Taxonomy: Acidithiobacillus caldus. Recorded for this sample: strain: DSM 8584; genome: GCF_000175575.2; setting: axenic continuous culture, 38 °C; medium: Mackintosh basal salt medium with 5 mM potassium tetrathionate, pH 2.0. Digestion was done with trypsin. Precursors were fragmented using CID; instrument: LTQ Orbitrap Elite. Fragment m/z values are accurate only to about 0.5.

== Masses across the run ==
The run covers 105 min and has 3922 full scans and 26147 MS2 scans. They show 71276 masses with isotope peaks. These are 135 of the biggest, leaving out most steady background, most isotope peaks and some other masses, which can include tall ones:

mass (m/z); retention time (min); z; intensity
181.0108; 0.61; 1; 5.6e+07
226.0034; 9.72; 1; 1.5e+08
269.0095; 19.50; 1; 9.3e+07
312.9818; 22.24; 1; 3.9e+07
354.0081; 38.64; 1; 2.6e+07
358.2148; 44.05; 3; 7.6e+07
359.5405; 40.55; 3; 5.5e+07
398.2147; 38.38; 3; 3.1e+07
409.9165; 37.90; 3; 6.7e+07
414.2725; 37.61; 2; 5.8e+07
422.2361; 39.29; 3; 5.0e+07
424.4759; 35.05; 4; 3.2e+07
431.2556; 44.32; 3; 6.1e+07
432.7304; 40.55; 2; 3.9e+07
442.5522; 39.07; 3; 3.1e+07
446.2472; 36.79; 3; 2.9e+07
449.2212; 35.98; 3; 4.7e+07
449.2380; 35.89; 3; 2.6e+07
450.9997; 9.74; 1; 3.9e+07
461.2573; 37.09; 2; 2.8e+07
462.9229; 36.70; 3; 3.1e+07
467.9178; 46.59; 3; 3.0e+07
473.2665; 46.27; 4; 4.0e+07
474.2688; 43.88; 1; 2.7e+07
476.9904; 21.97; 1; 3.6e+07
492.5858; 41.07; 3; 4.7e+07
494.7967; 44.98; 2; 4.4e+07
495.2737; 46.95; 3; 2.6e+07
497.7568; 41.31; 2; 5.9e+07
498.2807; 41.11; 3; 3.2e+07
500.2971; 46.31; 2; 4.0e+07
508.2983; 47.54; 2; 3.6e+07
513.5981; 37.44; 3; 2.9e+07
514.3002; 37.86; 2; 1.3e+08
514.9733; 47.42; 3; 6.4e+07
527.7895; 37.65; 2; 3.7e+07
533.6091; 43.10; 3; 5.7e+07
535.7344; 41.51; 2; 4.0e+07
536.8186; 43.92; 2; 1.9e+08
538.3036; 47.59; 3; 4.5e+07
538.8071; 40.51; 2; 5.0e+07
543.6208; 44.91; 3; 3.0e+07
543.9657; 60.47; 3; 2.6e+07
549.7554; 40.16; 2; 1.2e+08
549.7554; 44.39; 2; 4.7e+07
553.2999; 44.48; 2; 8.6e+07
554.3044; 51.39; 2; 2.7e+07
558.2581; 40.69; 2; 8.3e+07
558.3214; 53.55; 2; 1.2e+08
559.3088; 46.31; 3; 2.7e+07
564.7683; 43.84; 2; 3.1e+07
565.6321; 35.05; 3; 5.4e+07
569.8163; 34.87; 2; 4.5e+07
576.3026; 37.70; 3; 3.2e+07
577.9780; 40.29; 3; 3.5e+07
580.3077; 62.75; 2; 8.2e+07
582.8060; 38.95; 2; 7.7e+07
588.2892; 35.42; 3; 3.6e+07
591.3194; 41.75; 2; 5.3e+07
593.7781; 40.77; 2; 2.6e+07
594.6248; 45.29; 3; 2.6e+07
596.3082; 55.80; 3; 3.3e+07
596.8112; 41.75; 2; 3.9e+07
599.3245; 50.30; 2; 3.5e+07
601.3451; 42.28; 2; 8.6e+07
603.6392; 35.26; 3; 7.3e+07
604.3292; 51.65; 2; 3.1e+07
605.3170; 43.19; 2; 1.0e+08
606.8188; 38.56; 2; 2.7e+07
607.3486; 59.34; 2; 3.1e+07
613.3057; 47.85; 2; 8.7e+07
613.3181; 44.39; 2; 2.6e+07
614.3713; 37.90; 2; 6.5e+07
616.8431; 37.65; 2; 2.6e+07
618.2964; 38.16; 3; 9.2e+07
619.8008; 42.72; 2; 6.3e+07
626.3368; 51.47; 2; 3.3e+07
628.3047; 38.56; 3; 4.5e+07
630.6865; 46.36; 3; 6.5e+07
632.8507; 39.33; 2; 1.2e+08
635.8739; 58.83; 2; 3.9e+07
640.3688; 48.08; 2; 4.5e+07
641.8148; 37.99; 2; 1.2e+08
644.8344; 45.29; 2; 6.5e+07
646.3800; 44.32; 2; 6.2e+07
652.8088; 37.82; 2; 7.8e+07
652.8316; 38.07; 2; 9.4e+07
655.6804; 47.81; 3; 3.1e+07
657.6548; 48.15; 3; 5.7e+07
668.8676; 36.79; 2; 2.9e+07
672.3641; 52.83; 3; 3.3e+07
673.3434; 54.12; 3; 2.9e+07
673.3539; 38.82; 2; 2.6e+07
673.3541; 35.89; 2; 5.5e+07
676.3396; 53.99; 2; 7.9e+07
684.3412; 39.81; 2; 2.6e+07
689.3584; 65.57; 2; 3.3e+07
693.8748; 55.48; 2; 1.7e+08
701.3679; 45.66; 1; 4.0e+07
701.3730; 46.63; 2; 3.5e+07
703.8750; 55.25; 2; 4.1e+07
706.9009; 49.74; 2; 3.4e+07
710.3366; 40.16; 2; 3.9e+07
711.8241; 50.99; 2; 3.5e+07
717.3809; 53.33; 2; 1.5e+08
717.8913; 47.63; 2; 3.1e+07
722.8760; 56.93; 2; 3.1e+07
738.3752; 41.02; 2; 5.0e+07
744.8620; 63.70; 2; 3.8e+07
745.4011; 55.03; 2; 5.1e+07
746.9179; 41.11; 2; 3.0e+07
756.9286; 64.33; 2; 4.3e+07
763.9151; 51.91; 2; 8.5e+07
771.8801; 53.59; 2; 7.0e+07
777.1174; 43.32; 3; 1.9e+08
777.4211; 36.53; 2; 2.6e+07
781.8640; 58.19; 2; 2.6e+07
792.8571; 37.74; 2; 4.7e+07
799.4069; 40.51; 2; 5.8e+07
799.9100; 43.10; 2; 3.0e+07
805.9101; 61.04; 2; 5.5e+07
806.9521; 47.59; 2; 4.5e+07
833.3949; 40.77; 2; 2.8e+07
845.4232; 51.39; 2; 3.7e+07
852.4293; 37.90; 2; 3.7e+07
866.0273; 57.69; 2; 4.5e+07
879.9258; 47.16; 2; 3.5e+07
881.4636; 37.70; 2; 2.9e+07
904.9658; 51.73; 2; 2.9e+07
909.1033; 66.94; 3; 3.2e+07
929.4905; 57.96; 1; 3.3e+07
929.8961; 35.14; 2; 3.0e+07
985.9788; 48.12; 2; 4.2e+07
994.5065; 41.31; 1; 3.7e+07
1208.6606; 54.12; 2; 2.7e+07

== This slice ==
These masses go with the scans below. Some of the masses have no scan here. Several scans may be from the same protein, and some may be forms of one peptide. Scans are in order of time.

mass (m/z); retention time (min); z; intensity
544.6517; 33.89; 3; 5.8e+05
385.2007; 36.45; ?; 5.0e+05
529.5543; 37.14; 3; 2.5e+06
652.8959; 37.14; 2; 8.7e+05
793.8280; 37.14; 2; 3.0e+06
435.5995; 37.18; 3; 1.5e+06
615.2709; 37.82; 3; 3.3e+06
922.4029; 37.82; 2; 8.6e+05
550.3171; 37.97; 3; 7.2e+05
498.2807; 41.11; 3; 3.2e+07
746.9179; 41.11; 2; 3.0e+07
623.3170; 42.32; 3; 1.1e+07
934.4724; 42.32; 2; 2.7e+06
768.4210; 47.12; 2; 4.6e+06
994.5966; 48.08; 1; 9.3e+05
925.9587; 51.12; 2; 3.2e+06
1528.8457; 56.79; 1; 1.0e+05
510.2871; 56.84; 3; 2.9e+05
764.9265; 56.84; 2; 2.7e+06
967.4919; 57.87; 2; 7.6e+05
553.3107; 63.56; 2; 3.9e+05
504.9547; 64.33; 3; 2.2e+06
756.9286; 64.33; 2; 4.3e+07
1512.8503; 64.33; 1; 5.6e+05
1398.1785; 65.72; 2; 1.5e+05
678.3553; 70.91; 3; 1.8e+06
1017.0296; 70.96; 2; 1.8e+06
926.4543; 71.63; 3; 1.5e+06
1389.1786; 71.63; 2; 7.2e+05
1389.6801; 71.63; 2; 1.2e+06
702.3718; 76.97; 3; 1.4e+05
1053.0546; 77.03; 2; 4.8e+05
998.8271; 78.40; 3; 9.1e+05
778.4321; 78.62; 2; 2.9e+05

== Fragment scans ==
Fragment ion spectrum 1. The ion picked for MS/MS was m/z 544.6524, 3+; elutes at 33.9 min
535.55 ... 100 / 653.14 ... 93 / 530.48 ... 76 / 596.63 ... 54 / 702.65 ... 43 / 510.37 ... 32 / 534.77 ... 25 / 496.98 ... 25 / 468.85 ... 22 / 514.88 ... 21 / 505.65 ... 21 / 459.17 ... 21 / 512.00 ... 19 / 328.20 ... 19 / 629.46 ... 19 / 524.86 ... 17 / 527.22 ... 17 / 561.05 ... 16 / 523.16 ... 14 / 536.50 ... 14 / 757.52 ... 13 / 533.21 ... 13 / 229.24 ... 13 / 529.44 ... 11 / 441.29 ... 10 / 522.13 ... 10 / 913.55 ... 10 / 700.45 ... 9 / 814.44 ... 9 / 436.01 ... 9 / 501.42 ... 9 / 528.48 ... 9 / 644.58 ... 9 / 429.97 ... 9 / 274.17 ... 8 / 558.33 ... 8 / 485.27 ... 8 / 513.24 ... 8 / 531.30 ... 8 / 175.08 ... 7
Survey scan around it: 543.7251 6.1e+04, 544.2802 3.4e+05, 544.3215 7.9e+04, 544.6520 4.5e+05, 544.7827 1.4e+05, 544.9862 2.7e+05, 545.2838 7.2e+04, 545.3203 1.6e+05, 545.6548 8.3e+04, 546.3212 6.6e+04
Possible identities:
1. (+43.01)-GQVLAKPGSIKPHTR | 85%
2. something else | 15%
Ions assigned: 175.08 [y1+], 510.37 [y4+], 496.98 [y9++], 561.05 [y10++], 596.63 [y11++], 653.14 [y12++], 436.01 [y12+++], 702.65 [y13++], 468.85 [y13+++], 229.24 [b2+], 328.20 [b3+], 441.29 [b4+ or b9++]

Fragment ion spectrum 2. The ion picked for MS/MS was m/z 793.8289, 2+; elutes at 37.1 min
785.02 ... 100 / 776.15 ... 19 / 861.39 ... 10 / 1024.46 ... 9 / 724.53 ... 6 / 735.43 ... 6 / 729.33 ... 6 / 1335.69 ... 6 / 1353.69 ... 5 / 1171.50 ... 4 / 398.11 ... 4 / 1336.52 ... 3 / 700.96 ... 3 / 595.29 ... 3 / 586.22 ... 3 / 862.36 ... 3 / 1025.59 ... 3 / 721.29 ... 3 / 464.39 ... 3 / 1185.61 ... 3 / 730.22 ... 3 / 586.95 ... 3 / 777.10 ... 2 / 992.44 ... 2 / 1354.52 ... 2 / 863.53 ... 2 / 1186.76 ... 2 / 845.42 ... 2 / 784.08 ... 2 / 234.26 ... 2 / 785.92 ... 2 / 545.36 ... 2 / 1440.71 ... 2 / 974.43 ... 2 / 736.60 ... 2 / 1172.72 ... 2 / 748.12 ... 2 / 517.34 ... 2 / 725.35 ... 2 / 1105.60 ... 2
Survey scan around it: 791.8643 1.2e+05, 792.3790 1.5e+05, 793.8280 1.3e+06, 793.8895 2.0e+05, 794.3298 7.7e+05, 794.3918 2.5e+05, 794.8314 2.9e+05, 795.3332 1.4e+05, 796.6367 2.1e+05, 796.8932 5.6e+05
Possible identities:
1. EGNDFYHEMTESK | 99%
Ions assigned: 234.26 [y2+], 464.39 [y4+], 595.29 [y5+], 861.39 [y7+], 1024.46 [y8+], 1171.50 [y9+], 586.22 [y9++], 700.96 [y11++], 729.33 [y12++], 992.44 [b8+], 1353.69 [b11+], 398.11 [b4-H2O+], 845.42 [b7-H2O+], 974.43 [b8-H2O+], 785.02 [precursor-H2O++], 862.36 [y7+ M+1], 1025.59 [y8+ M+1], 1354.52 [b11+ M+1]

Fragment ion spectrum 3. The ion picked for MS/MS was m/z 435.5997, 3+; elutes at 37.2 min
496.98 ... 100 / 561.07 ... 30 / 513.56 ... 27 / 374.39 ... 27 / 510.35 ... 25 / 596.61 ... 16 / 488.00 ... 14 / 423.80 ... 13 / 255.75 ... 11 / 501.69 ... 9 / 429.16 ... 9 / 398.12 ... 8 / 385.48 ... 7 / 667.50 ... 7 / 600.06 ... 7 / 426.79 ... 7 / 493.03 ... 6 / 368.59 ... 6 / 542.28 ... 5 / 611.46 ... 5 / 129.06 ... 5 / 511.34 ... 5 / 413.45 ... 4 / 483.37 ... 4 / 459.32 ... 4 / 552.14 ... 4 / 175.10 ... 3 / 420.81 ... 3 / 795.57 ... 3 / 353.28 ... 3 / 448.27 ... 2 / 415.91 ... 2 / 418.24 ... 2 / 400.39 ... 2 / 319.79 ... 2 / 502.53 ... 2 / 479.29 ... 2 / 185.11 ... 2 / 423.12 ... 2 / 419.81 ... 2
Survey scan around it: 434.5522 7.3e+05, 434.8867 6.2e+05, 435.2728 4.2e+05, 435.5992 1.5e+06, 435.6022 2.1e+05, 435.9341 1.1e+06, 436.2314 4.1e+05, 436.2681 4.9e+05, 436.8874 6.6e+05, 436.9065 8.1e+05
Compared with scan 1, the neutral mass is about 327.16 Da lighter. The peaks in common include scan 1's y1+, y4+, y9++, y10++ and y11++.
Possible identities:
1. LAKPGSIKPHTR | 99%
Ions assigned: 175.10 [y1+], 413.45 [y3+], 510.35 [y4+], 255.75 [y4++], 319.79 [y5++], 419.81 [y7++], 448.27 [y8++], 496.98 [y9++], 561.07 [y10++], 374.39 [y10+++], 596.61 [y11++], 185.11 [b2+], 667.50 [b7+], 795.57 [b8+], 488.00 [y9-H2O++], 511.34 [y4+ M+1]

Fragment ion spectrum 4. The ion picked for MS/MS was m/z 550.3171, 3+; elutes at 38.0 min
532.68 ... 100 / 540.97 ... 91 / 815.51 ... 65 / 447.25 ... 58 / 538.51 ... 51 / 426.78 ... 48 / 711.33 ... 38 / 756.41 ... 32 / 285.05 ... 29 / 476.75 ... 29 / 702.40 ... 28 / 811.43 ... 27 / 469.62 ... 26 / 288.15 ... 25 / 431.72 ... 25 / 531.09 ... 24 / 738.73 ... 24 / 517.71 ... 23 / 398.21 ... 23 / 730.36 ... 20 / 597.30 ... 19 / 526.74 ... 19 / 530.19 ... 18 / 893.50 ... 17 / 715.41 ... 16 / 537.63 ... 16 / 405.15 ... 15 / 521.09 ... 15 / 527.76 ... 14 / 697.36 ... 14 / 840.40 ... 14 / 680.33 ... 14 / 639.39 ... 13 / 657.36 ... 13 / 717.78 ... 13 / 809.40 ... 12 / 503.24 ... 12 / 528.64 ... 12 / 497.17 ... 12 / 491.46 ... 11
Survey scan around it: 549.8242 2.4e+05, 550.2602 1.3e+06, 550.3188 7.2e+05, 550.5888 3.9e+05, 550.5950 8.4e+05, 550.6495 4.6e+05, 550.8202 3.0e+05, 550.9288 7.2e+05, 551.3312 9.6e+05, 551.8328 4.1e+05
Possible identities:
1. RTGAAISVPVGHGTLGR | 90%
Ions assigned: 503.24 [y5+], 697.36 [y7+], 893.50 [y9+], 447.25 [y9++], 597.30 [y12++], 657.36 [b7+], 756.41 [b8+], 476.75 [b10++], 680.33 [y7-NH3+], 639.39 [b7-H2O+]

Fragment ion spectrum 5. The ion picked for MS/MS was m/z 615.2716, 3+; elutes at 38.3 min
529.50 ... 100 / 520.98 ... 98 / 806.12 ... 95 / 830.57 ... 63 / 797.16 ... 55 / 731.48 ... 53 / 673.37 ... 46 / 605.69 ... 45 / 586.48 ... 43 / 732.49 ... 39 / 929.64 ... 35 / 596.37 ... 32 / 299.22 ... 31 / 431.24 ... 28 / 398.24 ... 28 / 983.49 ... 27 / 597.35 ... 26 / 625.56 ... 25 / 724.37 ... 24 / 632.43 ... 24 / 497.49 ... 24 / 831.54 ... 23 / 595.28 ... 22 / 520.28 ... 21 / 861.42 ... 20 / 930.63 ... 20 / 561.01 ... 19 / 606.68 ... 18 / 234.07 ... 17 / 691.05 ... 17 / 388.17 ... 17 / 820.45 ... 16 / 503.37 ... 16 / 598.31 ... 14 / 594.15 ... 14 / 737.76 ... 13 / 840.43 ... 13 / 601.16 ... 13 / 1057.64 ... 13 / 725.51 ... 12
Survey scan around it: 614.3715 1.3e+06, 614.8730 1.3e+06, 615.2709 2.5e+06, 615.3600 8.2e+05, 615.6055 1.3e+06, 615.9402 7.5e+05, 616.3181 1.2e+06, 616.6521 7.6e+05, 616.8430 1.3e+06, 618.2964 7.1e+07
Relative to scan 2, this peptide measures about 257.15 Da heavier. Shared peaks include scan 2's y2+, y5+, y7+ and y9++.
Possible identities:
1. TREGNDFYHEMTESK | 99%
Ions assigned: 234.07 [y2+], 595.28 [y5+], 724.37 [y6+], 861.42 [y7+], 431.24 [y7++], 586.48 [y9++], 673.37 [b6+], 820.45 [b7+], 983.49 [b8+], 561.01 [b9++], 625.56 [b10++], 691.05 [b11++], 806.12 [b13++], 840.43 [b14-H2O++], 725.51 [y6+ M+1]

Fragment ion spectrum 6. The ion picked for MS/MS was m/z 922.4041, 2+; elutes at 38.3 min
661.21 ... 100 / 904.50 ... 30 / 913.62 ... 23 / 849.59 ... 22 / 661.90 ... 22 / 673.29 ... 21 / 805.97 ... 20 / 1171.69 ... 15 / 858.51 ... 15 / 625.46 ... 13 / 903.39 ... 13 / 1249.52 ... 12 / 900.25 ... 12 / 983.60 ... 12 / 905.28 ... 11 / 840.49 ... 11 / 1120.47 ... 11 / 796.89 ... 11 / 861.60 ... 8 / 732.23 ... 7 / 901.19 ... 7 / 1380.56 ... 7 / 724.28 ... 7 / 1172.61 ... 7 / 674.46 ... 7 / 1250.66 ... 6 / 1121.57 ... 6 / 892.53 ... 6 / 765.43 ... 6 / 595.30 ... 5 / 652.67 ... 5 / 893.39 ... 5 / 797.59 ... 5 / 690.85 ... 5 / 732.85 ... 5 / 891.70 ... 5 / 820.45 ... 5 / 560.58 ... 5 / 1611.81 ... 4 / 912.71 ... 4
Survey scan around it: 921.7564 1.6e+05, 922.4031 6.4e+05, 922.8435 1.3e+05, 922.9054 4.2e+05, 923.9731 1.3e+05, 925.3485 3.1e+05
Same neutral mass as scan 5, at another charge and at about the same time. The peaks in common include scan 5's b6+, b7+, b8+, b10++, b11++, b13++, y5+ and y6+.
Possible identities:
1. TREGNDFYHEMTESK | 99%
Ions assigned: 595.30 [y5+], 724.28 [y6+], 1171.69 [y9+], 673.29 [b6+], 820.45 [b7+], 983.60 [b8+], 1120.47 [b9+], 1249.52 [b10+], 625.46 [b10++], 1380.56 [b11+], 690.85 [b11++], 805.97 [b13++], 849.59 [b14++], 796.89 [b13-H2O++], 840.49 [b14-H2O++], 913.62 [precursor-H2O++], 674.46 [b6+ M+1], 1121.57 [b9+ M+1], 1172.61 [y9+ M+1], 1250.66 [b10+ M+1]

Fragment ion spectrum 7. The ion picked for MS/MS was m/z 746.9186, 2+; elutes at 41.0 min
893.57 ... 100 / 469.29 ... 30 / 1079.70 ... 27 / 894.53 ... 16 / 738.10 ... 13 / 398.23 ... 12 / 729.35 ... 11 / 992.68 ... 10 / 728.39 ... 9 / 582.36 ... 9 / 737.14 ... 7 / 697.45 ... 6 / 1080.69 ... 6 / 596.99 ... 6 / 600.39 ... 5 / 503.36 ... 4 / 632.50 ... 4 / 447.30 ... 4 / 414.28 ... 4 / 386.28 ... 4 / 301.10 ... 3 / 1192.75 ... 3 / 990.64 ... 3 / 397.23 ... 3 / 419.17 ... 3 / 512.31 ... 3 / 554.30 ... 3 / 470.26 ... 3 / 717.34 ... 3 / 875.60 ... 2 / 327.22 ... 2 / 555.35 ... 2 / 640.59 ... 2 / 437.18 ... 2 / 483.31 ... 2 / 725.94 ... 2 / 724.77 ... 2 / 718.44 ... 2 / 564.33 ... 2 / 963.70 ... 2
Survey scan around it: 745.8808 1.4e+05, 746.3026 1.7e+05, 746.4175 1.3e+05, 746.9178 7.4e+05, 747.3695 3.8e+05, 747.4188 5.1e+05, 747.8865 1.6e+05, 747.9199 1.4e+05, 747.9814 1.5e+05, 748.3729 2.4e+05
Relative to scan 4, this peptide measures about 156.11 Da lighter. Shared peaks include that scan's y5+, y9+, y9++ and y12++. Shifted by that mass: that scan's b8+ to 600.39 (b7+ here).
Possible identities:
1. TGAAISVPVGHGTLGR | 99%
Ions assigned: 503.36 [y5+], 893.57 [y9+], 447.30 [y9++], 992.68 [y10+], 1079.70 [y11+], 1192.75 [y12+], 596.99 [y12++], 632.50 [y13++], 301.10 [b4+], 414.28 [b5+], 600.39 [b7+], 990.64 [b11+], 327.22 [y3-H2O+], 875.60 [y9-H2O+], 397.23 [b5-NH3+], 483.31 [b6-H2O+], 582.36 [b7-H2O+], 386.28 [a5+], 738.10 [precursor-H2O++], 894.53 [y9+ M+1], 1080.69 [y11+ M+1]

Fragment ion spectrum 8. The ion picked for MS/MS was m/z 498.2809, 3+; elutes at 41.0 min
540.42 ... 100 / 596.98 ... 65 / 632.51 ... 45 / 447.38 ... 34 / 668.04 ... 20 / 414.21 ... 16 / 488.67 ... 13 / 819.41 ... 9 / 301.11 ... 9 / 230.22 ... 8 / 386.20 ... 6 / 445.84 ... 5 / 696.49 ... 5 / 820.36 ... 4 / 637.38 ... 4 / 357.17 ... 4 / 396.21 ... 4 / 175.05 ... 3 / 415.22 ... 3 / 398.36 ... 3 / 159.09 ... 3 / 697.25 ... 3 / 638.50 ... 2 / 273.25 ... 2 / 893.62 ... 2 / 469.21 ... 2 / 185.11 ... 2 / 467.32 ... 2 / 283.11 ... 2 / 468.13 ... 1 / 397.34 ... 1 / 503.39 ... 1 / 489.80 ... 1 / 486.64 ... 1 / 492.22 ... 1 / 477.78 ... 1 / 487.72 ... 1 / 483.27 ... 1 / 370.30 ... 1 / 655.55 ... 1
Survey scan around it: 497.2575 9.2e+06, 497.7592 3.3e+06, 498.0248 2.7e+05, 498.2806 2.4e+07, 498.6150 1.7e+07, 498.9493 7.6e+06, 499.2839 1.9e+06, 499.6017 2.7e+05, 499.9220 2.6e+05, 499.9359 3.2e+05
Same neutral mass as scan 7, at another charge and at about the same time. Recurring here: that scan's b4+, b5+, y9++, y12++ and y13++.
Possible identities:
1. TGAAISVPVGHGTLGR | 99%
Ions assigned: 175.05 [y1+], 447.38 [y9++], 540.42 [y11++], 596.98 [y12++], 632.51 [y13++], 668.04 [y14++], 445.84 [y14+++], 696.49 [y15++], 159.09 [b2+], 230.22 [b3+], 301.11 [b4+], 414.21 [b5+], 488.67 [y10-NH3++], 396.21 [b5-H2O+], 386.20 [a5+], 415.22 [b5+ M+1]

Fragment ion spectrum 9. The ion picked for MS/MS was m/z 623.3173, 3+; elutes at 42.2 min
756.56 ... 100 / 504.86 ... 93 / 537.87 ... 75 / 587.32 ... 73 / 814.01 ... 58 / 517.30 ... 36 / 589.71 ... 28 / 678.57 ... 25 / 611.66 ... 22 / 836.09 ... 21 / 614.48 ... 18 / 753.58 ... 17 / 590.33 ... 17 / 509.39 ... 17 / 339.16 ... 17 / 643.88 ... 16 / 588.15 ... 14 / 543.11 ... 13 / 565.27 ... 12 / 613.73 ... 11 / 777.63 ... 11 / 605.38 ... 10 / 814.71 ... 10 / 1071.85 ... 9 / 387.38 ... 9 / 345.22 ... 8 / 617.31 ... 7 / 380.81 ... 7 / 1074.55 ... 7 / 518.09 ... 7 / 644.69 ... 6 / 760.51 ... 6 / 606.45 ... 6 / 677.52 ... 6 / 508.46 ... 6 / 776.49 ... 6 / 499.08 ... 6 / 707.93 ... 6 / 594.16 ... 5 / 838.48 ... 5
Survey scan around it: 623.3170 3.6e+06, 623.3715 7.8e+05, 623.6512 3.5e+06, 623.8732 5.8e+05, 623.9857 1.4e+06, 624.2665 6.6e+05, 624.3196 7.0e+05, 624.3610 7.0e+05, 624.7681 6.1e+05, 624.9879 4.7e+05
Possible identities:
1. QLDPQIVGQEHYDVAR | 99%
Ions assigned: 345.22 [y3+], 760.51 [y6+], 380.81 [y6++], 509.39 [y8++], 1074.55 [y9+], 537.87 [y9++], 587.32 [y10++], 643.88 [y11++], 707.93 [y12++], 756.56 [y13++], 504.86 [y13+++], 814.01 [y14++], 543.11 [y14+++], 605.38 [y5-H2O+], 339.16 [b3-H2O+], 565.27 [b5-NH3+], 776.49 [b7-H2O+], 614.48 [b11-H2O++], 753.58 [b13-H2O++], 838.48 [b15-H2O++]

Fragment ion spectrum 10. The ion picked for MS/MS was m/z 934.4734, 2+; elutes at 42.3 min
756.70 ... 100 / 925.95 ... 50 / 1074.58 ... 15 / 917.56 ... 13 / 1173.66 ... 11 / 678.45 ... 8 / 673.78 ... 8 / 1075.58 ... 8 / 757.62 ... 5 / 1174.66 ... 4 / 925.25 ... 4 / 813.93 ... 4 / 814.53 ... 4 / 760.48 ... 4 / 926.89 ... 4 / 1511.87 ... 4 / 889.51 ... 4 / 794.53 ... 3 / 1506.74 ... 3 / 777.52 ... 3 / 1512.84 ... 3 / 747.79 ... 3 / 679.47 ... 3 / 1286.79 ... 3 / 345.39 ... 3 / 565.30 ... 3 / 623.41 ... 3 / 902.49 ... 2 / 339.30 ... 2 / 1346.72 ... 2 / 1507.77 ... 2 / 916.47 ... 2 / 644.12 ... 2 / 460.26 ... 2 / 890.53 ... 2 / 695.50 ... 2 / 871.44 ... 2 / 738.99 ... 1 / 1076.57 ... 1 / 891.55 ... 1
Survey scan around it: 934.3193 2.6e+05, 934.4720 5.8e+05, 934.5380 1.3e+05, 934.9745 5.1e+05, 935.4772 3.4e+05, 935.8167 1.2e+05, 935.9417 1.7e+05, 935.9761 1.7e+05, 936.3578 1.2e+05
The same neutral mass as scan 9, at another charge and at about the same time. Shared peaks include that scan's y3+, y6+, y9+, y13++ and y14++.
Possible identities:
1. QLDPQIVGQEHYDVAR | 99%
Ions assigned: 345.39 [y3+], 460.26 [y4+], 623.41 [y5+], 760.48 [y6+], 889.51 [y7+], 1074.58 [y9+], 1173.66 [y10+], 1286.79 [y11+], 1511.87 [y13+], 756.70 [y13++], 813.93 [y14++], 695.50 [b6+], 794.53 [b7+], 339.30 [b3-H2O+], 565.30 [b5-NH3+], 678.45 [b6-NH3+], 777.52 [b7-NH3+], 1506.74 [b13-NH3+], 925.95 [precursor-H2O++], 679.47 [b6-NH3+ M+1], 890.53 [y7+ M+1], 1075.58 [y9+ M+1], 1174.66 [y10+ M+1], 1507.77 [b13-NH3+ M+1], 1512.84 [y13+ M+1]

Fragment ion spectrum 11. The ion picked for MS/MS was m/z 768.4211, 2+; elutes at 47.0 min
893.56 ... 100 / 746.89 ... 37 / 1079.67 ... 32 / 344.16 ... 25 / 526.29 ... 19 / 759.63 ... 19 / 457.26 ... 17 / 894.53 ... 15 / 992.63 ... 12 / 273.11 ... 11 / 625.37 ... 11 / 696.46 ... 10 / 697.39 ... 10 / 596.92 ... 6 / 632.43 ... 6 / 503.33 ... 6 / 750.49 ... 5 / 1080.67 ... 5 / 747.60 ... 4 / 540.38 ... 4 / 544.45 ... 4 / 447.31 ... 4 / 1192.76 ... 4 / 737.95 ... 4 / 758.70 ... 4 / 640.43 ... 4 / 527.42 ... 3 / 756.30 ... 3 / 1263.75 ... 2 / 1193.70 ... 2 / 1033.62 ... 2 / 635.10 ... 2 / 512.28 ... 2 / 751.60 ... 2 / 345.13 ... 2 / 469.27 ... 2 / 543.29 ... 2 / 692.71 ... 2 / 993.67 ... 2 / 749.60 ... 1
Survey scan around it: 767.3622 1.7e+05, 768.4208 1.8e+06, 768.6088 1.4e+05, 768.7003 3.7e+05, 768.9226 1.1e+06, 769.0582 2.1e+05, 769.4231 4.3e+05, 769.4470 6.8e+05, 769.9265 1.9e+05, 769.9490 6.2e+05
Relative to scan 7, this peptide measures about 43.01 Da heavier. Shared peaks include that scan's y5+, y9+, y9++, y10+, y11+, y12+, y12++ and y13++. Shifted by that mass: that scan's b4+ to 344.16, b5+ to 457.26, b11+ to 1033.62.
Possible identities:
1. (+43.01)-TGAAISVPVGHGTLGR | 90%
Ions assigned: 503.33 [y5+], 640.43 [y6+], 697.39 [y7+], 893.56 [y9+], 447.31 [y9++], 992.63 [y10+], 1079.67 [y11+], 540.38 [y11++], 1192.76 [y12+], 596.92 [y12++], 1263.75 [y13+], 632.43 [y13++], 696.46 [y15++], 273.11 [b3+], 344.16 [b4+], 457.26 [b5+], 544.45 [b6+], 1033.62 [b11+], 526.29 [b6-H2O+], 625.37 [b7-H2O+], 759.63 [precursor-H2O++], 527.42 [b6-H2O+ M+1], 894.53 [y9+ M+1], 993.67 [y10+ M+1], 1080.67 [y11+ M+1], 1193.70 [y12+ M+1]

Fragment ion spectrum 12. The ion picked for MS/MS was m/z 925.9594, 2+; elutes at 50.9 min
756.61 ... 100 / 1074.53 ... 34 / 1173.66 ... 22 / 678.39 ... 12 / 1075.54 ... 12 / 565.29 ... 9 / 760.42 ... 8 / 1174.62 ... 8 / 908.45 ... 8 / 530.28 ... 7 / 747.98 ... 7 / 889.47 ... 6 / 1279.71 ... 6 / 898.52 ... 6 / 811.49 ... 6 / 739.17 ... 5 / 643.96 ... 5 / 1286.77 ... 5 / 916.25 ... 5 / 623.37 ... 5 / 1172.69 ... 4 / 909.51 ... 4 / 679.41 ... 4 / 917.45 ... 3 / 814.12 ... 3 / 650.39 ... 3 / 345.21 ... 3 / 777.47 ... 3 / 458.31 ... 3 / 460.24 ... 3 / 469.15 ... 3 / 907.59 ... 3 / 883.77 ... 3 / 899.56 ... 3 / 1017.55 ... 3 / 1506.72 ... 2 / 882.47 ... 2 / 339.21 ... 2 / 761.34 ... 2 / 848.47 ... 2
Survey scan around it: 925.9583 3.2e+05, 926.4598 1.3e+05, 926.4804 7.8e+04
Against scan 9, the neutral mass is about 17.03 Da lighter. Shared peaks include scan 9's y3+, y9+, y11++, y13++ and y14++.
Possible identities:
1. (-17.03)-QLDPQIVGQEHYDVAR | 99%
Ions assigned: 345.21 [y3+], 460.24 [y4+], 623.37 [y5+], 889.47 [y7+], 1017.55 [y8+], 1074.53 [y9+], 1173.66 [y10+], 1286.77 [y11+], 643.96 [y11++], 756.61 [y13++], 814.12 [y14++], 565.29 [b5+], 678.39 [b6+], 777.47 [b7+], 1506.72 [b13+], 650.39 [a6+], 760.42 [y6+ or b7-NH3+], 679.41 [b6+ M+1], 1075.54 [y9+ M+1], 1174.62 [y10+ M+1]

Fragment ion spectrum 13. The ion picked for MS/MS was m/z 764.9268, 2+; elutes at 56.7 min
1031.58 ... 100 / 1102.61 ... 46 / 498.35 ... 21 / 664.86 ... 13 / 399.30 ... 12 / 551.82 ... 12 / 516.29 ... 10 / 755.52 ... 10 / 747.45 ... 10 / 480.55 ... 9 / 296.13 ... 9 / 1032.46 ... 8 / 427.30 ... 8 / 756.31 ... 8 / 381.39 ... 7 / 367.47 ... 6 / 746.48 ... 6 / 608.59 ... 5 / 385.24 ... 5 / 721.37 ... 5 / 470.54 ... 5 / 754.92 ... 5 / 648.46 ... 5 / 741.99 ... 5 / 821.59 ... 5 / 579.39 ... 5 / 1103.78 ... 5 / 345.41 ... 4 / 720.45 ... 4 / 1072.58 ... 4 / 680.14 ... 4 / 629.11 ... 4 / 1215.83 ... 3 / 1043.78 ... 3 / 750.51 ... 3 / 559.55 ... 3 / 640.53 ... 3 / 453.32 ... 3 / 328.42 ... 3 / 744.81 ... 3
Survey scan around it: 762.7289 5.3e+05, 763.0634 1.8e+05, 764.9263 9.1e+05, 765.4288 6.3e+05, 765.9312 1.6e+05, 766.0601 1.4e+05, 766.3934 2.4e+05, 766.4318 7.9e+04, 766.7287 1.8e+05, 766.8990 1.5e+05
Possible identities:
1. VTLIAPIAM(+15.99)EEGLR | 99%
Ions assigned: 345.41 [y3+], 750.51 [y6+], 1031.58 [y9+], 516.29 [y9++], 1102.61 [y10+], 551.82 [y10++], 1215.83 [y11+], 608.59 [y11++], 664.86 [y12++], 427.30 [b4+], 498.35 [b5+], 296.13 [b3-H2O+], 399.30 [a4+], 1032.46 [y9+ M+1], 1103.78 [y10+ M+1]

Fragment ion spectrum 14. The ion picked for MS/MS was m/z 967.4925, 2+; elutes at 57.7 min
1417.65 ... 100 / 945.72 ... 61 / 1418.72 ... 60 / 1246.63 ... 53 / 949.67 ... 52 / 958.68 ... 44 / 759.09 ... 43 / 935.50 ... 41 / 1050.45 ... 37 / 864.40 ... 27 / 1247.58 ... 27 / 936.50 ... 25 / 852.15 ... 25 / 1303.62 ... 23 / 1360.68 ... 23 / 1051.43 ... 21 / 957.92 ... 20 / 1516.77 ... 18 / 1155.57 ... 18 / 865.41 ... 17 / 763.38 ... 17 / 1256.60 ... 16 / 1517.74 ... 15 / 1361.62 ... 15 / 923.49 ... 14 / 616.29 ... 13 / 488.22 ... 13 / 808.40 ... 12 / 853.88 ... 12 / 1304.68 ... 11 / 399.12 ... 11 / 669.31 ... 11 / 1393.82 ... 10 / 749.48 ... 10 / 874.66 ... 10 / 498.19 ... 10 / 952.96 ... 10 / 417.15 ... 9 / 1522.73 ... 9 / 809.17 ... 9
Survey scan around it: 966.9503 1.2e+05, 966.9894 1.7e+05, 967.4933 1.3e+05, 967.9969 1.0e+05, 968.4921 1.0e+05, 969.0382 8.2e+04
Possible identities:
1. NIAIEHTGYSVFAGIGER | 90%
2. TESVVGGGPVDATFQAIER with an M+1 precursor | 5%
Ions assigned for the first candidate: 749.48 [y7+], 935.50 [y9+], 1155.57 [y11+], 1256.60 [y12+], 1393.82 [y13+], 1522.73 [y14+], 853.88 [y16++], 808.40 [a8+], 958.68 [precursor-H2O++], 936.50 [y9+ M+1]

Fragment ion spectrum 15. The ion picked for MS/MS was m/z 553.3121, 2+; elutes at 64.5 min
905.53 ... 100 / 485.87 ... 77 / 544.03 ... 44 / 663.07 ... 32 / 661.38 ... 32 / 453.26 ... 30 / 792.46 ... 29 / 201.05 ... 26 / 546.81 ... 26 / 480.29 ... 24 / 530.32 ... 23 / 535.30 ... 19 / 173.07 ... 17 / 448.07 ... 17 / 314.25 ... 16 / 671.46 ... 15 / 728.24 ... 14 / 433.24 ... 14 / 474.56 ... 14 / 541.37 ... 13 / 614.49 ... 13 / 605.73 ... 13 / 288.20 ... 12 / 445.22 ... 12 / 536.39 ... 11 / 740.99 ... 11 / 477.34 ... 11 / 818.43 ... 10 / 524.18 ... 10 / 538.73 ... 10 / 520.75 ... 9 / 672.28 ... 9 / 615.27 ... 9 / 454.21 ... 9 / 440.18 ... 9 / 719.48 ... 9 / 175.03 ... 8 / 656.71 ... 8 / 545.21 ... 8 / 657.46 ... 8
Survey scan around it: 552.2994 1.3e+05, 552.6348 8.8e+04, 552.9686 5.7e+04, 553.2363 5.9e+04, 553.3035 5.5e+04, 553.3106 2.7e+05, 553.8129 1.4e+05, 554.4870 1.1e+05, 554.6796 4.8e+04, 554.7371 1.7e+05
Possible identities:
1. TVLMMELIR | 99%
Ions assigned: 175.03 [y1+], 288.20 [y2+], 530.32 [y4+], 661.38 [y5+], 792.46 [y6+], 905.53 [y7+], 453.26 [y7++], 201.05 [b2+], 314.25 [b3+], 445.22 [b4+], 818.43 [b7+], 173.07 [a2+], 544.03 [precursor-H2O++]

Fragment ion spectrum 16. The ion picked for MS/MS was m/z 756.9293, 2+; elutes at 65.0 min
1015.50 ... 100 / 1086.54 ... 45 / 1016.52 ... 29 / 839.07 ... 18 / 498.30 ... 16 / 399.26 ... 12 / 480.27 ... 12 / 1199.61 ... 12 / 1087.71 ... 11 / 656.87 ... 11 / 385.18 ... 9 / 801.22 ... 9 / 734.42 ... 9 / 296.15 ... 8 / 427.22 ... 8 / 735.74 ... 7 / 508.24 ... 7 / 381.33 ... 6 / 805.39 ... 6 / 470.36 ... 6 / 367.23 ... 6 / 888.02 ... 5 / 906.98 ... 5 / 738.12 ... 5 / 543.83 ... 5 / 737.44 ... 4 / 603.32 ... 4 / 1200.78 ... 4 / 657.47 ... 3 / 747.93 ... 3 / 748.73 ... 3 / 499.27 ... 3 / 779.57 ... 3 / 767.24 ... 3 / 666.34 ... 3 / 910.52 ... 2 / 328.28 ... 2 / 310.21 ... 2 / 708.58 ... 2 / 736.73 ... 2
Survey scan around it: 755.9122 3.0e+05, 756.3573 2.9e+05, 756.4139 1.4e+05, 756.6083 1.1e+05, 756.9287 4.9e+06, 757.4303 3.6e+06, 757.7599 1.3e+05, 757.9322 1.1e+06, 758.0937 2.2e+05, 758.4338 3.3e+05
Compared with scan 13, the neutral mass is about 15.99 Da lighter. The peaks in common include that scan's b4+ and b5+. Shifted by that mass, divided by the ion's charge: that scan's y6+ to 734.42, y9+ to 1015.50, y9++ to 508.24, y10+ to 1086.54, y10++ to 543.83.
Possible identities:
1. VTLIAPIAMEEGLR | 99%
Ions assigned: 603.32 [y5+], 734.42 [y6+], 805.39 [y7+], 1015.50 [y9+], 508.24 [y9++], 1086.54 [y10+], 543.83 [y10++], 1199.61 [y11+], 656.87 [y12++], 427.22 [b4+], 498.30 [b5+], 708.58 [b7+], 779.57 [b8+], 910.52 [b9+], 328.28 [y3-NH3+], 296.15 [b3-H2O+], 480.27 [b5-H2O+], 399.26 [a4+], 470.36 [a5+], 747.93 [precursor-H2O++], 499.27 [b5+ M+1], 1016.52 [y9+ M+1], 1087.71 [y10+ M+1], 1200.78 [y11+ M+1]

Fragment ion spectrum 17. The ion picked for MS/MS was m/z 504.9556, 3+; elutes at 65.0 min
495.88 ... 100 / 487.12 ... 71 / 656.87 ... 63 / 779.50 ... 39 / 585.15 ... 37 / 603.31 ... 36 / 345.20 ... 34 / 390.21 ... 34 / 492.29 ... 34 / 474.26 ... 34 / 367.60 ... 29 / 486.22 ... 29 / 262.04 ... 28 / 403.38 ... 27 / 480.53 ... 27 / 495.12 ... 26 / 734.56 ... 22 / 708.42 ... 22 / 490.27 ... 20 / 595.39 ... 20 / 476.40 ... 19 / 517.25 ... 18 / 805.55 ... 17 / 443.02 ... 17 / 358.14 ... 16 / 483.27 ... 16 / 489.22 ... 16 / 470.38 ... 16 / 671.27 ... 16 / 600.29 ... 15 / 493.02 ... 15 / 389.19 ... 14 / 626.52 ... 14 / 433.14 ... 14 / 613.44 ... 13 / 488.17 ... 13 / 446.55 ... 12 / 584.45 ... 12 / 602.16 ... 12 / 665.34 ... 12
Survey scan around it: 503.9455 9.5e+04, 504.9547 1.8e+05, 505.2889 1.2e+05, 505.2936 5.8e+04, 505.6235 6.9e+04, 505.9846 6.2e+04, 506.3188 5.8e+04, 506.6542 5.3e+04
The same neutral mass as scan 16, in a different charge state and at about the same time. Recurring here: scan 16's b7+, b8+, y5+ and y12++.
Possible identities:
1. VTLIAPIAMEEGLR | 99%
Ions assigned: 345.20 [y3+], 474.26 [y4+], 603.31 [y5+], 403.38 [y7++], 600.29 [y11++], 656.87 [y12++], 595.39 [b6+], 708.42 [b7+], 779.50 [b8+], 390.21 [b8++], 585.15 [b11++], 613.44 [b12++], 470.38 [a5+]

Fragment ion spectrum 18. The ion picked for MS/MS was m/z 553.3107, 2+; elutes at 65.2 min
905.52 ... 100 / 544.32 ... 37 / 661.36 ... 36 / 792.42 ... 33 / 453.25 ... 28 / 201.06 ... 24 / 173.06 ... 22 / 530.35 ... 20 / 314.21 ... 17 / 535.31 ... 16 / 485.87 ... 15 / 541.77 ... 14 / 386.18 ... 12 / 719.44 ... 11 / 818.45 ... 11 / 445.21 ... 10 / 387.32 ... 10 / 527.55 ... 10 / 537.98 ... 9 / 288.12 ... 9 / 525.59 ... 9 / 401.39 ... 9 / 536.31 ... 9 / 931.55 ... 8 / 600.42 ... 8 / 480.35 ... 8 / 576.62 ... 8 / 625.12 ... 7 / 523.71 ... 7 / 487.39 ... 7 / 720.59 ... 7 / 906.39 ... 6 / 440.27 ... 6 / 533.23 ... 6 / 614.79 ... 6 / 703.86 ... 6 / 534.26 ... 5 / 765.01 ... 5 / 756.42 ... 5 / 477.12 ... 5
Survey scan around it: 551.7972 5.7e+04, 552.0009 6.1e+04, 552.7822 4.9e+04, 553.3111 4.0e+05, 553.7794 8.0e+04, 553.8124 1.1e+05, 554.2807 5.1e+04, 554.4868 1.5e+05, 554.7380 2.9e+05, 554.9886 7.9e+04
Same precursor as scan 15. Shared peaks include that scan's b4+, b7+, y2+, y4+, y5+, y6+, y7+ and y7++.
Possible identities:
1. TVLMMELIR | 99%
Ions assigned: 288.12 [y2+], 401.39 [y3+], 530.35 [y4+], 661.36 [y5+], 792.42 [y6+], 905.52 [y7+], 453.25 [y7++], 201.06 [b2+], 314.21 [b3+], 445.21 [b4+], 818.45 [b7+], 931.55 [b8+], 173.06 [a2+], 544.32 [precursor-H2O++], 906.39 [y7+ M+1]

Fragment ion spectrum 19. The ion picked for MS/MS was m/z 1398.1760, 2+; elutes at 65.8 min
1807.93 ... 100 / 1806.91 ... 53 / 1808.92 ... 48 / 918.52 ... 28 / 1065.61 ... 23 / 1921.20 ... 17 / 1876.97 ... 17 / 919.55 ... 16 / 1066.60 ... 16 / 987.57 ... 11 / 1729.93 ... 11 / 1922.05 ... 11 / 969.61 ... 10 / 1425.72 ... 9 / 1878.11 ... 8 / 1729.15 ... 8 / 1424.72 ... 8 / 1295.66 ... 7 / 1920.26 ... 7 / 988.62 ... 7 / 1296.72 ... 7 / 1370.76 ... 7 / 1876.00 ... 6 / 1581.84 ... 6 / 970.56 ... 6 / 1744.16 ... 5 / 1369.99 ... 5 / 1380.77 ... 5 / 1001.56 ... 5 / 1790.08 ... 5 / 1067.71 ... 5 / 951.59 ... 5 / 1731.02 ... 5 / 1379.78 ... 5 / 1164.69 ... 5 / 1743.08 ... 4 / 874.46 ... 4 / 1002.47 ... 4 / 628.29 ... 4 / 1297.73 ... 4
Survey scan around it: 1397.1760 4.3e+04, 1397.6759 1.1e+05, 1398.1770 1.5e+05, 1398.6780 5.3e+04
Possible identities:
1. TTDVTGAVELPEGVEMVM(+15.99)PGDNIQFK with an M+2 precursor | 75%
2. TTDVTGAVELPEGVEMVM(+15.99)PGDN(+0.98)IQFK with an M+1 precursor | 10%
3. something else | 15%
Ions assigned for the first candidate: 918.52 [y8+], 1065.61 [y9+], 1164.69 [y10+], 1295.66 [y11+], 1424.72 [y12+], 1806.91 [y16+], 874.46 [b9+], 987.57 [b10+], 1876.00 [b18+], 951.59 [y17-H2O++], 628.29 [b7-H2O+], 969.61 [b10-H2O+], 919.55 [y8+ M+1], 988.62 [b10+ M+1], 1296.72 [y11+ M+1], 1425.72 [y12+ M+1]

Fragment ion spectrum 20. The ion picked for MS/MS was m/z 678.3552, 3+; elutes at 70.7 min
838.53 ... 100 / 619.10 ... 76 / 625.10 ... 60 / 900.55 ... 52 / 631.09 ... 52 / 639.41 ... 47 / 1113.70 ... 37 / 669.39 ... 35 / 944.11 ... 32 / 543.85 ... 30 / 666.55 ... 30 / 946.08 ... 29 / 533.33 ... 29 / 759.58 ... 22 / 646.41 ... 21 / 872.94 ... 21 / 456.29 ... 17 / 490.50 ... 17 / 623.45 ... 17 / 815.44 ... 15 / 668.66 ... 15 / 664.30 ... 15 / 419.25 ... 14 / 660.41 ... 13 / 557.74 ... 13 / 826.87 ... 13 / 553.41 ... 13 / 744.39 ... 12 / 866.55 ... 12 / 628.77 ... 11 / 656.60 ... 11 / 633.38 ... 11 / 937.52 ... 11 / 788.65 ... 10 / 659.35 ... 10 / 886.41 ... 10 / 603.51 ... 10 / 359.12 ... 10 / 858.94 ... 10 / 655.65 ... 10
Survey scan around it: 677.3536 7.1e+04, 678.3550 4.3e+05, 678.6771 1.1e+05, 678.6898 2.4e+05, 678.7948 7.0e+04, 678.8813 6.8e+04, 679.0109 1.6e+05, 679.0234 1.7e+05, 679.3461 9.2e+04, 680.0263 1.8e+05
Possible identities:
1. AAPAFDELAASTEILETGVK | 90%
Ions assigned: 533.33 [y5+], 646.41 [y6+], 759.58 [y7+], 666.55 [y13++], 788.65 [y15++], 946.08 [y18++], 886.41 [b9+], 944.11 [b19++], 815.44 [b8+ or b16++]

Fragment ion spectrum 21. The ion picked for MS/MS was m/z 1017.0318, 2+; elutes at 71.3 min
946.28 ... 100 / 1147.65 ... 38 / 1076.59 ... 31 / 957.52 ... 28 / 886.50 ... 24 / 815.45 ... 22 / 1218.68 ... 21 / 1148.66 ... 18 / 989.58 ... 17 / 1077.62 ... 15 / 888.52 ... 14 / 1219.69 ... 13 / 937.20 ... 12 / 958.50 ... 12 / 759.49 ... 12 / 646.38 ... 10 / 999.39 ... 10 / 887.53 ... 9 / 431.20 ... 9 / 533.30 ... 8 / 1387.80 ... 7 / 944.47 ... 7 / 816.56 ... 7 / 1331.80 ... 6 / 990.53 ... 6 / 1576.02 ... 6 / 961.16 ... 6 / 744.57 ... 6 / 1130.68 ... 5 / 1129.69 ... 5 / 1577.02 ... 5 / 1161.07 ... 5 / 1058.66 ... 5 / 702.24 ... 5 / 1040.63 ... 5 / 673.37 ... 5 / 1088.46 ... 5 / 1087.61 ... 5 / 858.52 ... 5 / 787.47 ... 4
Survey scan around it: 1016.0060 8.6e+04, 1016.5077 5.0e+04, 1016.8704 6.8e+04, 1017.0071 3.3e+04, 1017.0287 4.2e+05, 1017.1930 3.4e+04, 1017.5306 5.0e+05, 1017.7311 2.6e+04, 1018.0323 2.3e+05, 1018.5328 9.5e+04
The same neutral mass as scan 20, at another charge. Recurring here: that scan's b9+, y5+, y6+, y7+ and y18++.
Possible identities:
1. AAPAFDELAASTEILETGVK | 99%
Ions assigned: 533.30 [y5+], 646.38 [y6+], 759.49 [y7+], 888.52 [y8+], 989.58 [y9+], 1076.59 [y10+], 1147.65 [y11+], 1218.68 [y12+], 1331.80 [y13+], 946.28 [y18++], 702.24 [b7+], 815.45 [b8+], 886.50 [b9+], 957.52 [b10+], 1387.80 [b14+], 1058.66 [y10-H2O+], 1129.69 [y11-H2O+], 1130.68 [y11-NH3+], 937.20 [y18-H2O++], 787.47 [a8+], 858.52 [a9+], 816.56 [b8+ M+1], 887.53 [b9+ M+1], 958.50 [b10+ M+1], 990.53 [y9+ M+1], 1077.62 [y10+ M+1], 1148.66 [y11+ M+1], 1219.69 [y12+ M+1]

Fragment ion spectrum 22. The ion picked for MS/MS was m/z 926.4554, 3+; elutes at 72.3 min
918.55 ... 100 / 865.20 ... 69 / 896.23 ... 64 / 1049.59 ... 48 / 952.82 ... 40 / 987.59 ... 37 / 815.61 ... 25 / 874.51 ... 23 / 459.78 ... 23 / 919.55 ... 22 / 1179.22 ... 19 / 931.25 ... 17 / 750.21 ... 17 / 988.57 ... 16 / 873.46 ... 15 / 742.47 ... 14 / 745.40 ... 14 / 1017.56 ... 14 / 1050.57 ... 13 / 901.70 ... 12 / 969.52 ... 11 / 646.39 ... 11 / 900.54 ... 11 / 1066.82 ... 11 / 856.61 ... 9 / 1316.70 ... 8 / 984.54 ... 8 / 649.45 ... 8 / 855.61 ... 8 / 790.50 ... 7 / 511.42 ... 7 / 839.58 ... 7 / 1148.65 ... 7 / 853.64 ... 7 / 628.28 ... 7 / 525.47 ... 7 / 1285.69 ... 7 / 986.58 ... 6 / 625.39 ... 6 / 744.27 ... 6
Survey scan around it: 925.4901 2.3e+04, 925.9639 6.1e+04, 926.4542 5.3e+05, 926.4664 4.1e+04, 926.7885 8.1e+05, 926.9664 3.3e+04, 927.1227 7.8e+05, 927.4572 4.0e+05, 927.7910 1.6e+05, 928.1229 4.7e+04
Possible identities:
1. TTDVTGAVELPEGVEMVMPGDNIQFK | 90%
Ions assigned: 649.45 [y5+], 918.55 [y8+], 459.78 [y8++], 1049.59 [y9+], 525.47 [y9++], 1148.65 [y10+], 896.23 [y16++], 952.82 [y17++], 1066.82 [y19++], 646.39 [b7+], 745.40 [b8+], 874.51 [b9+], 987.59 [b10+], 750.21 [b15++], 815.61 [b16++], 865.20 [b17++], 900.54 [y8-H2O+], 628.28 [b7-H2O+], 969.52 [b10-H2O+], 919.55 [y8+ M+1], 988.57 [b10+ M+1], 1050.57 [y9+ M+1]

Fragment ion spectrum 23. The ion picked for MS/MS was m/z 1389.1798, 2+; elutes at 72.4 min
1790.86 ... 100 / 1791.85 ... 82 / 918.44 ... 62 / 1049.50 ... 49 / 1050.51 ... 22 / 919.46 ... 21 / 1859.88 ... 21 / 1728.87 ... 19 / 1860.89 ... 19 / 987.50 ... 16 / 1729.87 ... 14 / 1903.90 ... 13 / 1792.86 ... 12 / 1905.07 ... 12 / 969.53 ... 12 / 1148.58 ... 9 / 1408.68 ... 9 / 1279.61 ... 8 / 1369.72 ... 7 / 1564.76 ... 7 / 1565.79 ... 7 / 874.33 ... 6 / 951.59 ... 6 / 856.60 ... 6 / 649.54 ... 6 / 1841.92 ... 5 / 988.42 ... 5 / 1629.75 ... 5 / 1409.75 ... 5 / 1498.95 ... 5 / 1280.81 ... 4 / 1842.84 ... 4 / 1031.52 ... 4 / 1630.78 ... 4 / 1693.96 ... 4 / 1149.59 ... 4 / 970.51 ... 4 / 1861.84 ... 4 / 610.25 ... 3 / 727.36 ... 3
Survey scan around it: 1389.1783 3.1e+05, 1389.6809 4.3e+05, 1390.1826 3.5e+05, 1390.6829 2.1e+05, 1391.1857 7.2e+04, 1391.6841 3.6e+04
The same neutral mass as scan 22, in a different charge state and at about the same time. Shared peaks include that scan's b9+, b10+, y5+, y8+, y9+ and y10+.
Possible identities:
1. TTDVTGAVELPEGVEMVMPGDNIQFK | 90%
Ions assigned: 649.54 [y5+], 918.44 [y8+], 1049.50 [y9+], 1148.58 [y10+], 1279.61 [y11+], 1408.68 [y12+], 1564.76 [y14+], 1693.96 [y15+], 1790.86 [y16+], 1903.90 [y17+], 874.33 [b9+], 987.50 [b10+], 1369.72 [b14+], 1629.75 [b16+], 1728.87 [b17+], 1859.88 [b18+], 1031.52 [y9-H2O+], 727.36 [b8-H2O+], 969.53 [b10-H2O+], 1841.92 [b18-H2O+], 919.46 [y8+ M+1], 988.42 [b10+ M+1], 1050.51 [y9+ M+1], 1149.59 [y10+ M+1], 1280.81 [y11+ M+1], 1409.75 [y12+ M+1], 1565.79 [y14+ M+1], 1630.78 [b16+ M+1], 1729.87 [b17+ M+1], 1791.85 [y16+ M+1], 1842.84 [b18-H2O+ M+1], 1860.89 [b18+ M+1], 1905.07 [y17+ M+1]

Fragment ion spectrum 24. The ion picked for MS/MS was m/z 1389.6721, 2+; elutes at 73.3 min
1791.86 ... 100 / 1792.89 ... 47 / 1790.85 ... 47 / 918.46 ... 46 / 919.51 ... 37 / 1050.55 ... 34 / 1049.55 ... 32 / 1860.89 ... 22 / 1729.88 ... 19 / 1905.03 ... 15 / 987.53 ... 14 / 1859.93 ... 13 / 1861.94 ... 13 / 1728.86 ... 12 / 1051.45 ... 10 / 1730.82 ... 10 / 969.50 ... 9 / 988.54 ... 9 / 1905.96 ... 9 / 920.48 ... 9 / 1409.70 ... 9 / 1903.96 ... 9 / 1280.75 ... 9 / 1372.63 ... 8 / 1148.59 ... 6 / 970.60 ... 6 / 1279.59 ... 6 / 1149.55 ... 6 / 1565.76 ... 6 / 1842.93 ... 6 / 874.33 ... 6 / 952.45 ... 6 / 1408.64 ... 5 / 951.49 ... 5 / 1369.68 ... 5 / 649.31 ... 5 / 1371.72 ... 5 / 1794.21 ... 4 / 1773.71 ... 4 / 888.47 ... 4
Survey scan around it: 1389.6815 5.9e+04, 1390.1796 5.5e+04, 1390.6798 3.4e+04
Possible identities:
1. TTDVTGAVELPEGVEMVMPGDN(+0.98)IQFK | 30%
2. TTDVTGAVELPEGVEMVMPGDNIQ(+0.98)FK | 20%
3. TTDVTGAVELPEGVEMVMPGDNIQFK with an M+1 precursor | 10%
4. something else | 40%
Ions assigned for the first candidate: 919.51 [y8+], 1050.55 [y9+], 1280.75 [y11+], 1409.70 [y12+], 1565.76 [y14+], 1791.86 [y16+], 1905.03 [y17+], 874.33 [b9+], 987.53 [b10+], 1369.68 [b14+], 1728.86 [b17+], 1859.93 [b18+], 1279.59 [y24-H2O++], 969.50 [b10-H2O+], 1842.93 [b18-NH3+], 920.48 [y8+ M+1], 970.60 [b10-H2O+ M+1], 988.54 [b10+ M+1], 1051.45 [y9+ M+1], 1792.89 [y16+ M+1], 1905.96 [y17+ M+1]

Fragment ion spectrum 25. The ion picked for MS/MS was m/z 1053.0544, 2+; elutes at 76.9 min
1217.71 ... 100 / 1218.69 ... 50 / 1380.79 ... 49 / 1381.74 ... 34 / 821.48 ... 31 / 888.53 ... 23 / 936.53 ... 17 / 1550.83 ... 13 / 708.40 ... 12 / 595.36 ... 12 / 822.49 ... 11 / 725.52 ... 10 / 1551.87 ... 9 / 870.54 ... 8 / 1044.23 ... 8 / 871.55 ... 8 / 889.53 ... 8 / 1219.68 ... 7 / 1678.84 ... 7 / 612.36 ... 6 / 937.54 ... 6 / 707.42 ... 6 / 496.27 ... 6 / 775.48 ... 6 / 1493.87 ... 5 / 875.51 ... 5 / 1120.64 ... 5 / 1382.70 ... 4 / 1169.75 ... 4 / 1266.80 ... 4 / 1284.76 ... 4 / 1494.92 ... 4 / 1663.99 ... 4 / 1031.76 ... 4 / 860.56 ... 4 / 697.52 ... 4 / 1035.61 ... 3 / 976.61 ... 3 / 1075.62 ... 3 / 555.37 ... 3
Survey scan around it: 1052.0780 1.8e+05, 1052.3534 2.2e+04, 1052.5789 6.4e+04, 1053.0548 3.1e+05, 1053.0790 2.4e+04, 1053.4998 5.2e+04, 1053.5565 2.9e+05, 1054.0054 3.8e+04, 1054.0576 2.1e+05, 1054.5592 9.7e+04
Possible identities:
1. QIAELGIYPALDPLDSFSR | 99%
Ions assigned: 496.27 [y4+], 821.48 [y7+], 936.53 [y8+], 1120.64 [y10+], 1217.71 [y11+], 1380.79 [y12+], 1493.87 [y13+], 1550.83 [y14+], 1663.99 [y15+], 555.37 [b5+], 612.36 [b6+], 725.52 [b7+], 888.53 [b8+], 1169.75 [b11+], 1284.76 [b12+], 1494.92 [b14+], 595.36 [b6-NH3+], 708.40 [b7-NH3+], 870.54 [b8-H2O+], 1266.80 [b12-H2O+], 1678.84 [b16-H2O+], 697.52 [a7+], 860.56 [a8+], 1044.23 [precursor-H2O++], 822.49 [y7+ M+1], 889.53 [b8+ M+1], 937.54 [y8+ M+1], 1218.69 [y11+ M+1], 1551.87 [y14+ M+1]

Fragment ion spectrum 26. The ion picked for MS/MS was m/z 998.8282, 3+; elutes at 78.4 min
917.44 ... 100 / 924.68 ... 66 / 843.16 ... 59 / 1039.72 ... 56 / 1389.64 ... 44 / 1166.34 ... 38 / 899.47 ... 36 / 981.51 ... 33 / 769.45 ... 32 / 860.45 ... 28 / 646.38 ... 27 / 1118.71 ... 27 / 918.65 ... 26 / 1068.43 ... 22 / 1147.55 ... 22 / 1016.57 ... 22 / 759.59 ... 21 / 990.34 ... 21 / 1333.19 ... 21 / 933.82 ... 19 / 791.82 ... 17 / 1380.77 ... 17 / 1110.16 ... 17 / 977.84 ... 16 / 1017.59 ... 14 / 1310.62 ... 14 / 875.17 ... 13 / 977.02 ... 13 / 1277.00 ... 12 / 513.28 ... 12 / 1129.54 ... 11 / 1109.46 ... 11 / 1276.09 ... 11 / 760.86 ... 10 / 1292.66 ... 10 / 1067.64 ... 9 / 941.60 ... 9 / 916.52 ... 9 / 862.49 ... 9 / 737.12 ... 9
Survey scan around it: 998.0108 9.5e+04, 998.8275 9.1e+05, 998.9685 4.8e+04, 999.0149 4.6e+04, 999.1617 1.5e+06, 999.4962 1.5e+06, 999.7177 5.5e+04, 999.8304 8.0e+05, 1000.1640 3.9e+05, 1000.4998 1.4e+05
Possible identities:
1. AIVNGEYDHLPEQAFYMVGTIDEAIAK | 90%
Ions assigned: 646.38 [y6+], 860.45 [y8+], 917.44 [y9+], 1016.57 [y10+], 1147.55 [y11+], 1310.62 [y12+], 862.49 [b8+], 769.45 [b14++], 843.16 [b15++], 924.68 [b16++], 1039.72 [b18++], 1068.43 [b19++], 1118.71 [b20++], 1389.64 [b25++], 513.28 [y5-H2O+], 899.47 [y9-H2O+], 1129.54 [y11-H2O+], 1292.66 [y12-H2O+], 1109.46 [b20-H2O++], 1166.34 [b21-H2O++], 760.86 [b14-NH3++ or b14-H2O++], 1017.59 [y10+ M+1]

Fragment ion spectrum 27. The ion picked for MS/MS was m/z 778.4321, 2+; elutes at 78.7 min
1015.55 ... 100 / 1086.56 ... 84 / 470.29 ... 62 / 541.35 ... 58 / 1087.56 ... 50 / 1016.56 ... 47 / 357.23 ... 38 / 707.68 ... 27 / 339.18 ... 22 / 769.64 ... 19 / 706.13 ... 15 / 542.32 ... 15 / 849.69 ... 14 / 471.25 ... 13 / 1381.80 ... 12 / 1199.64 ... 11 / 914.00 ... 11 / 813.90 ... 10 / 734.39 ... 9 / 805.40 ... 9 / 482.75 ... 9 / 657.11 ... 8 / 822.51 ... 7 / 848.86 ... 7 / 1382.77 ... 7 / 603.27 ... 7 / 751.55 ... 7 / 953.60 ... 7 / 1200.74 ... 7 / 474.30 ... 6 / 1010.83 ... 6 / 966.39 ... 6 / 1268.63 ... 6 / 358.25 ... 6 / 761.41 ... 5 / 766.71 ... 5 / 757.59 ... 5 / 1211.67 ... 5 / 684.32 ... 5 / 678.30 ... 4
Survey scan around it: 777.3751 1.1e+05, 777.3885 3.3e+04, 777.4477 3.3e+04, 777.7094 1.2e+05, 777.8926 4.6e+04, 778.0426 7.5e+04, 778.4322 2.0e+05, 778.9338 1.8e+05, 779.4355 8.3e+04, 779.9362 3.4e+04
Compared with scan 17, this peptide measures about 43.00 Da heavier. The peaks in common include scan 17's y4+, y5+ and y12++. Moved by the same mass: that scan's b7+ to 751.55, b8+ to 822.51.
Possible identities:
1. (+43.01)-VTLIAPIAMEEGLR | 90%
Ions assigned: 474.30 [y4+], 603.27 [y5+], 734.39 [y6+], 805.40 [y7+], 1015.55 [y9+], 1086.56 [y10+], 1199.64 [y11+], 657.11 [y12++], 707.68 [y13++], 357.23 [b3+], 470.29 [b4+], 541.35 [b5+], 751.55 [b7+], 822.51 [b8+], 953.60 [b9+], 1211.67 [b11+], 1268.63 [b12+], 1381.80 [b13+], 339.18 [b3-H2O+], 769.64 [precursor-H2O++], 358.25 [b3+ M+1], 471.25 [b4+ M+1], 542.32 [b5+ M+1], 1016.56 [y9+ M+1], 1087.56 [y10+ M+1], 1200.74 [y11+ M+1], 1382.77 [b13+ M+1]

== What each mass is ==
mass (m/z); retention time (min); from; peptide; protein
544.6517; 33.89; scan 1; (+43.01)-GQVLAKPGSIKPHTR; tuf
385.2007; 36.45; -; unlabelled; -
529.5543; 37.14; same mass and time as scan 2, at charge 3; EGNDFYHEMTESK; atpD
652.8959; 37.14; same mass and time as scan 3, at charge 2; LAKPGSIKPHTR; tuf
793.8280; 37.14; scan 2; EGNDFYHEMTESK; atpD
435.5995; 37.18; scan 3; LAKPGSIKPHTR; tuf
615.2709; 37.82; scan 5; TREGNDFYHEMTESK; atpD
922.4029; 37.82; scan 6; TREGNDFYHEMTESK; atpD
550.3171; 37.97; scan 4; RTGAAISVPVGHGTLGR; atpD
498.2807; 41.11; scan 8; TGAAISVPVGHGTLGR; atpD
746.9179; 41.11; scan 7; TGAAISVPVGHGTLGR; atpD
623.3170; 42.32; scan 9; QLDPQIVGQEHYDVAR; atpD
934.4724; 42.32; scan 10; QLDPQIVGQEHYDVAR; atpD
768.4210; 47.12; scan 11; (+43.01)-TGAAISVPVGHGTLGR; atpD
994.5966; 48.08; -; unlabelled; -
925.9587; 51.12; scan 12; (-17.03)-QLDPQIVGQEHYDVAR; atpD
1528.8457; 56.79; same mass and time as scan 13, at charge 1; VTLIAPIAM(+15.99)EEGLR; tuf
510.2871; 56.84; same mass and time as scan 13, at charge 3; VTLIAPIAM(+15.99)EEGLR; tuf
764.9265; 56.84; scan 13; VTLIAPIAM(+15.99)EEGLR; tuf
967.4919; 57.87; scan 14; NIAIEHTGYSVFAGIGER; atpD
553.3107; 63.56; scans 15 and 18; TVLMMELIR; atpD
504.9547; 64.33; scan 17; VTLIAPIAMEEGLR; tuf
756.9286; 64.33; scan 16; VTLIAPIAMEEGLR; tuf
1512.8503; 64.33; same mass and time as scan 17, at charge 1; VTLIAPIAMEEGLR; tuf
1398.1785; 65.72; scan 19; TTDVTGAVELPEGVEMVM(+15.99)PGDNIQFK with an M+2 precursor (uncertain); tuf
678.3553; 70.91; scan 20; AAPAFDELAASTEILETGVK; atpD
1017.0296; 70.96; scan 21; AAPAFDELAASTEILETGVK; atpD
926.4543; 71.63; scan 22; TTDVTGAVELPEGVEMVMPGDNIQFK; tuf
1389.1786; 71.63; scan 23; TTDVTGAVELPEGVEMVMPGDNIQFK; tuf
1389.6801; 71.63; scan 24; TTDVTGAVELPEGVEMVMPGDN(+0.98)IQFK (only a guess); tuf, if the peptide is right
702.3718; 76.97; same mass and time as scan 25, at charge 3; QIAELGIYPALDPLDSFSR; atpD
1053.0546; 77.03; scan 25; QIAELGIYPALDPLDSFSR; atpD
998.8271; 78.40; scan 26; AIVNGEYDHLPEQAFYMVGTIDEAIAK; atpD
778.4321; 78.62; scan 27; (+43.01)-VTLIAPIAMEEGLR; tuf

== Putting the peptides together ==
- Scans 1, 3, 13, 16, 17, 19, 22, 23 and 27: 4 peptides of Elongation factor Tu (tuf, A0A1E7YQP0). These scans cover residues 292-306 and 337-376 of its 396 residues. Scan 24 may belong here too.
- Scans 2, 4, 5, 6, 7, 8, 9, 10, 11, 12, 14, 15, 18, 20, 21, 25 and 26: 10 peptides of ATP synthase subunit beta (atpD, A0A1E7YWP9). These scans cover residues 77-93, 119-138, 163-204, 331-365 and 436-462 of its 469 residues.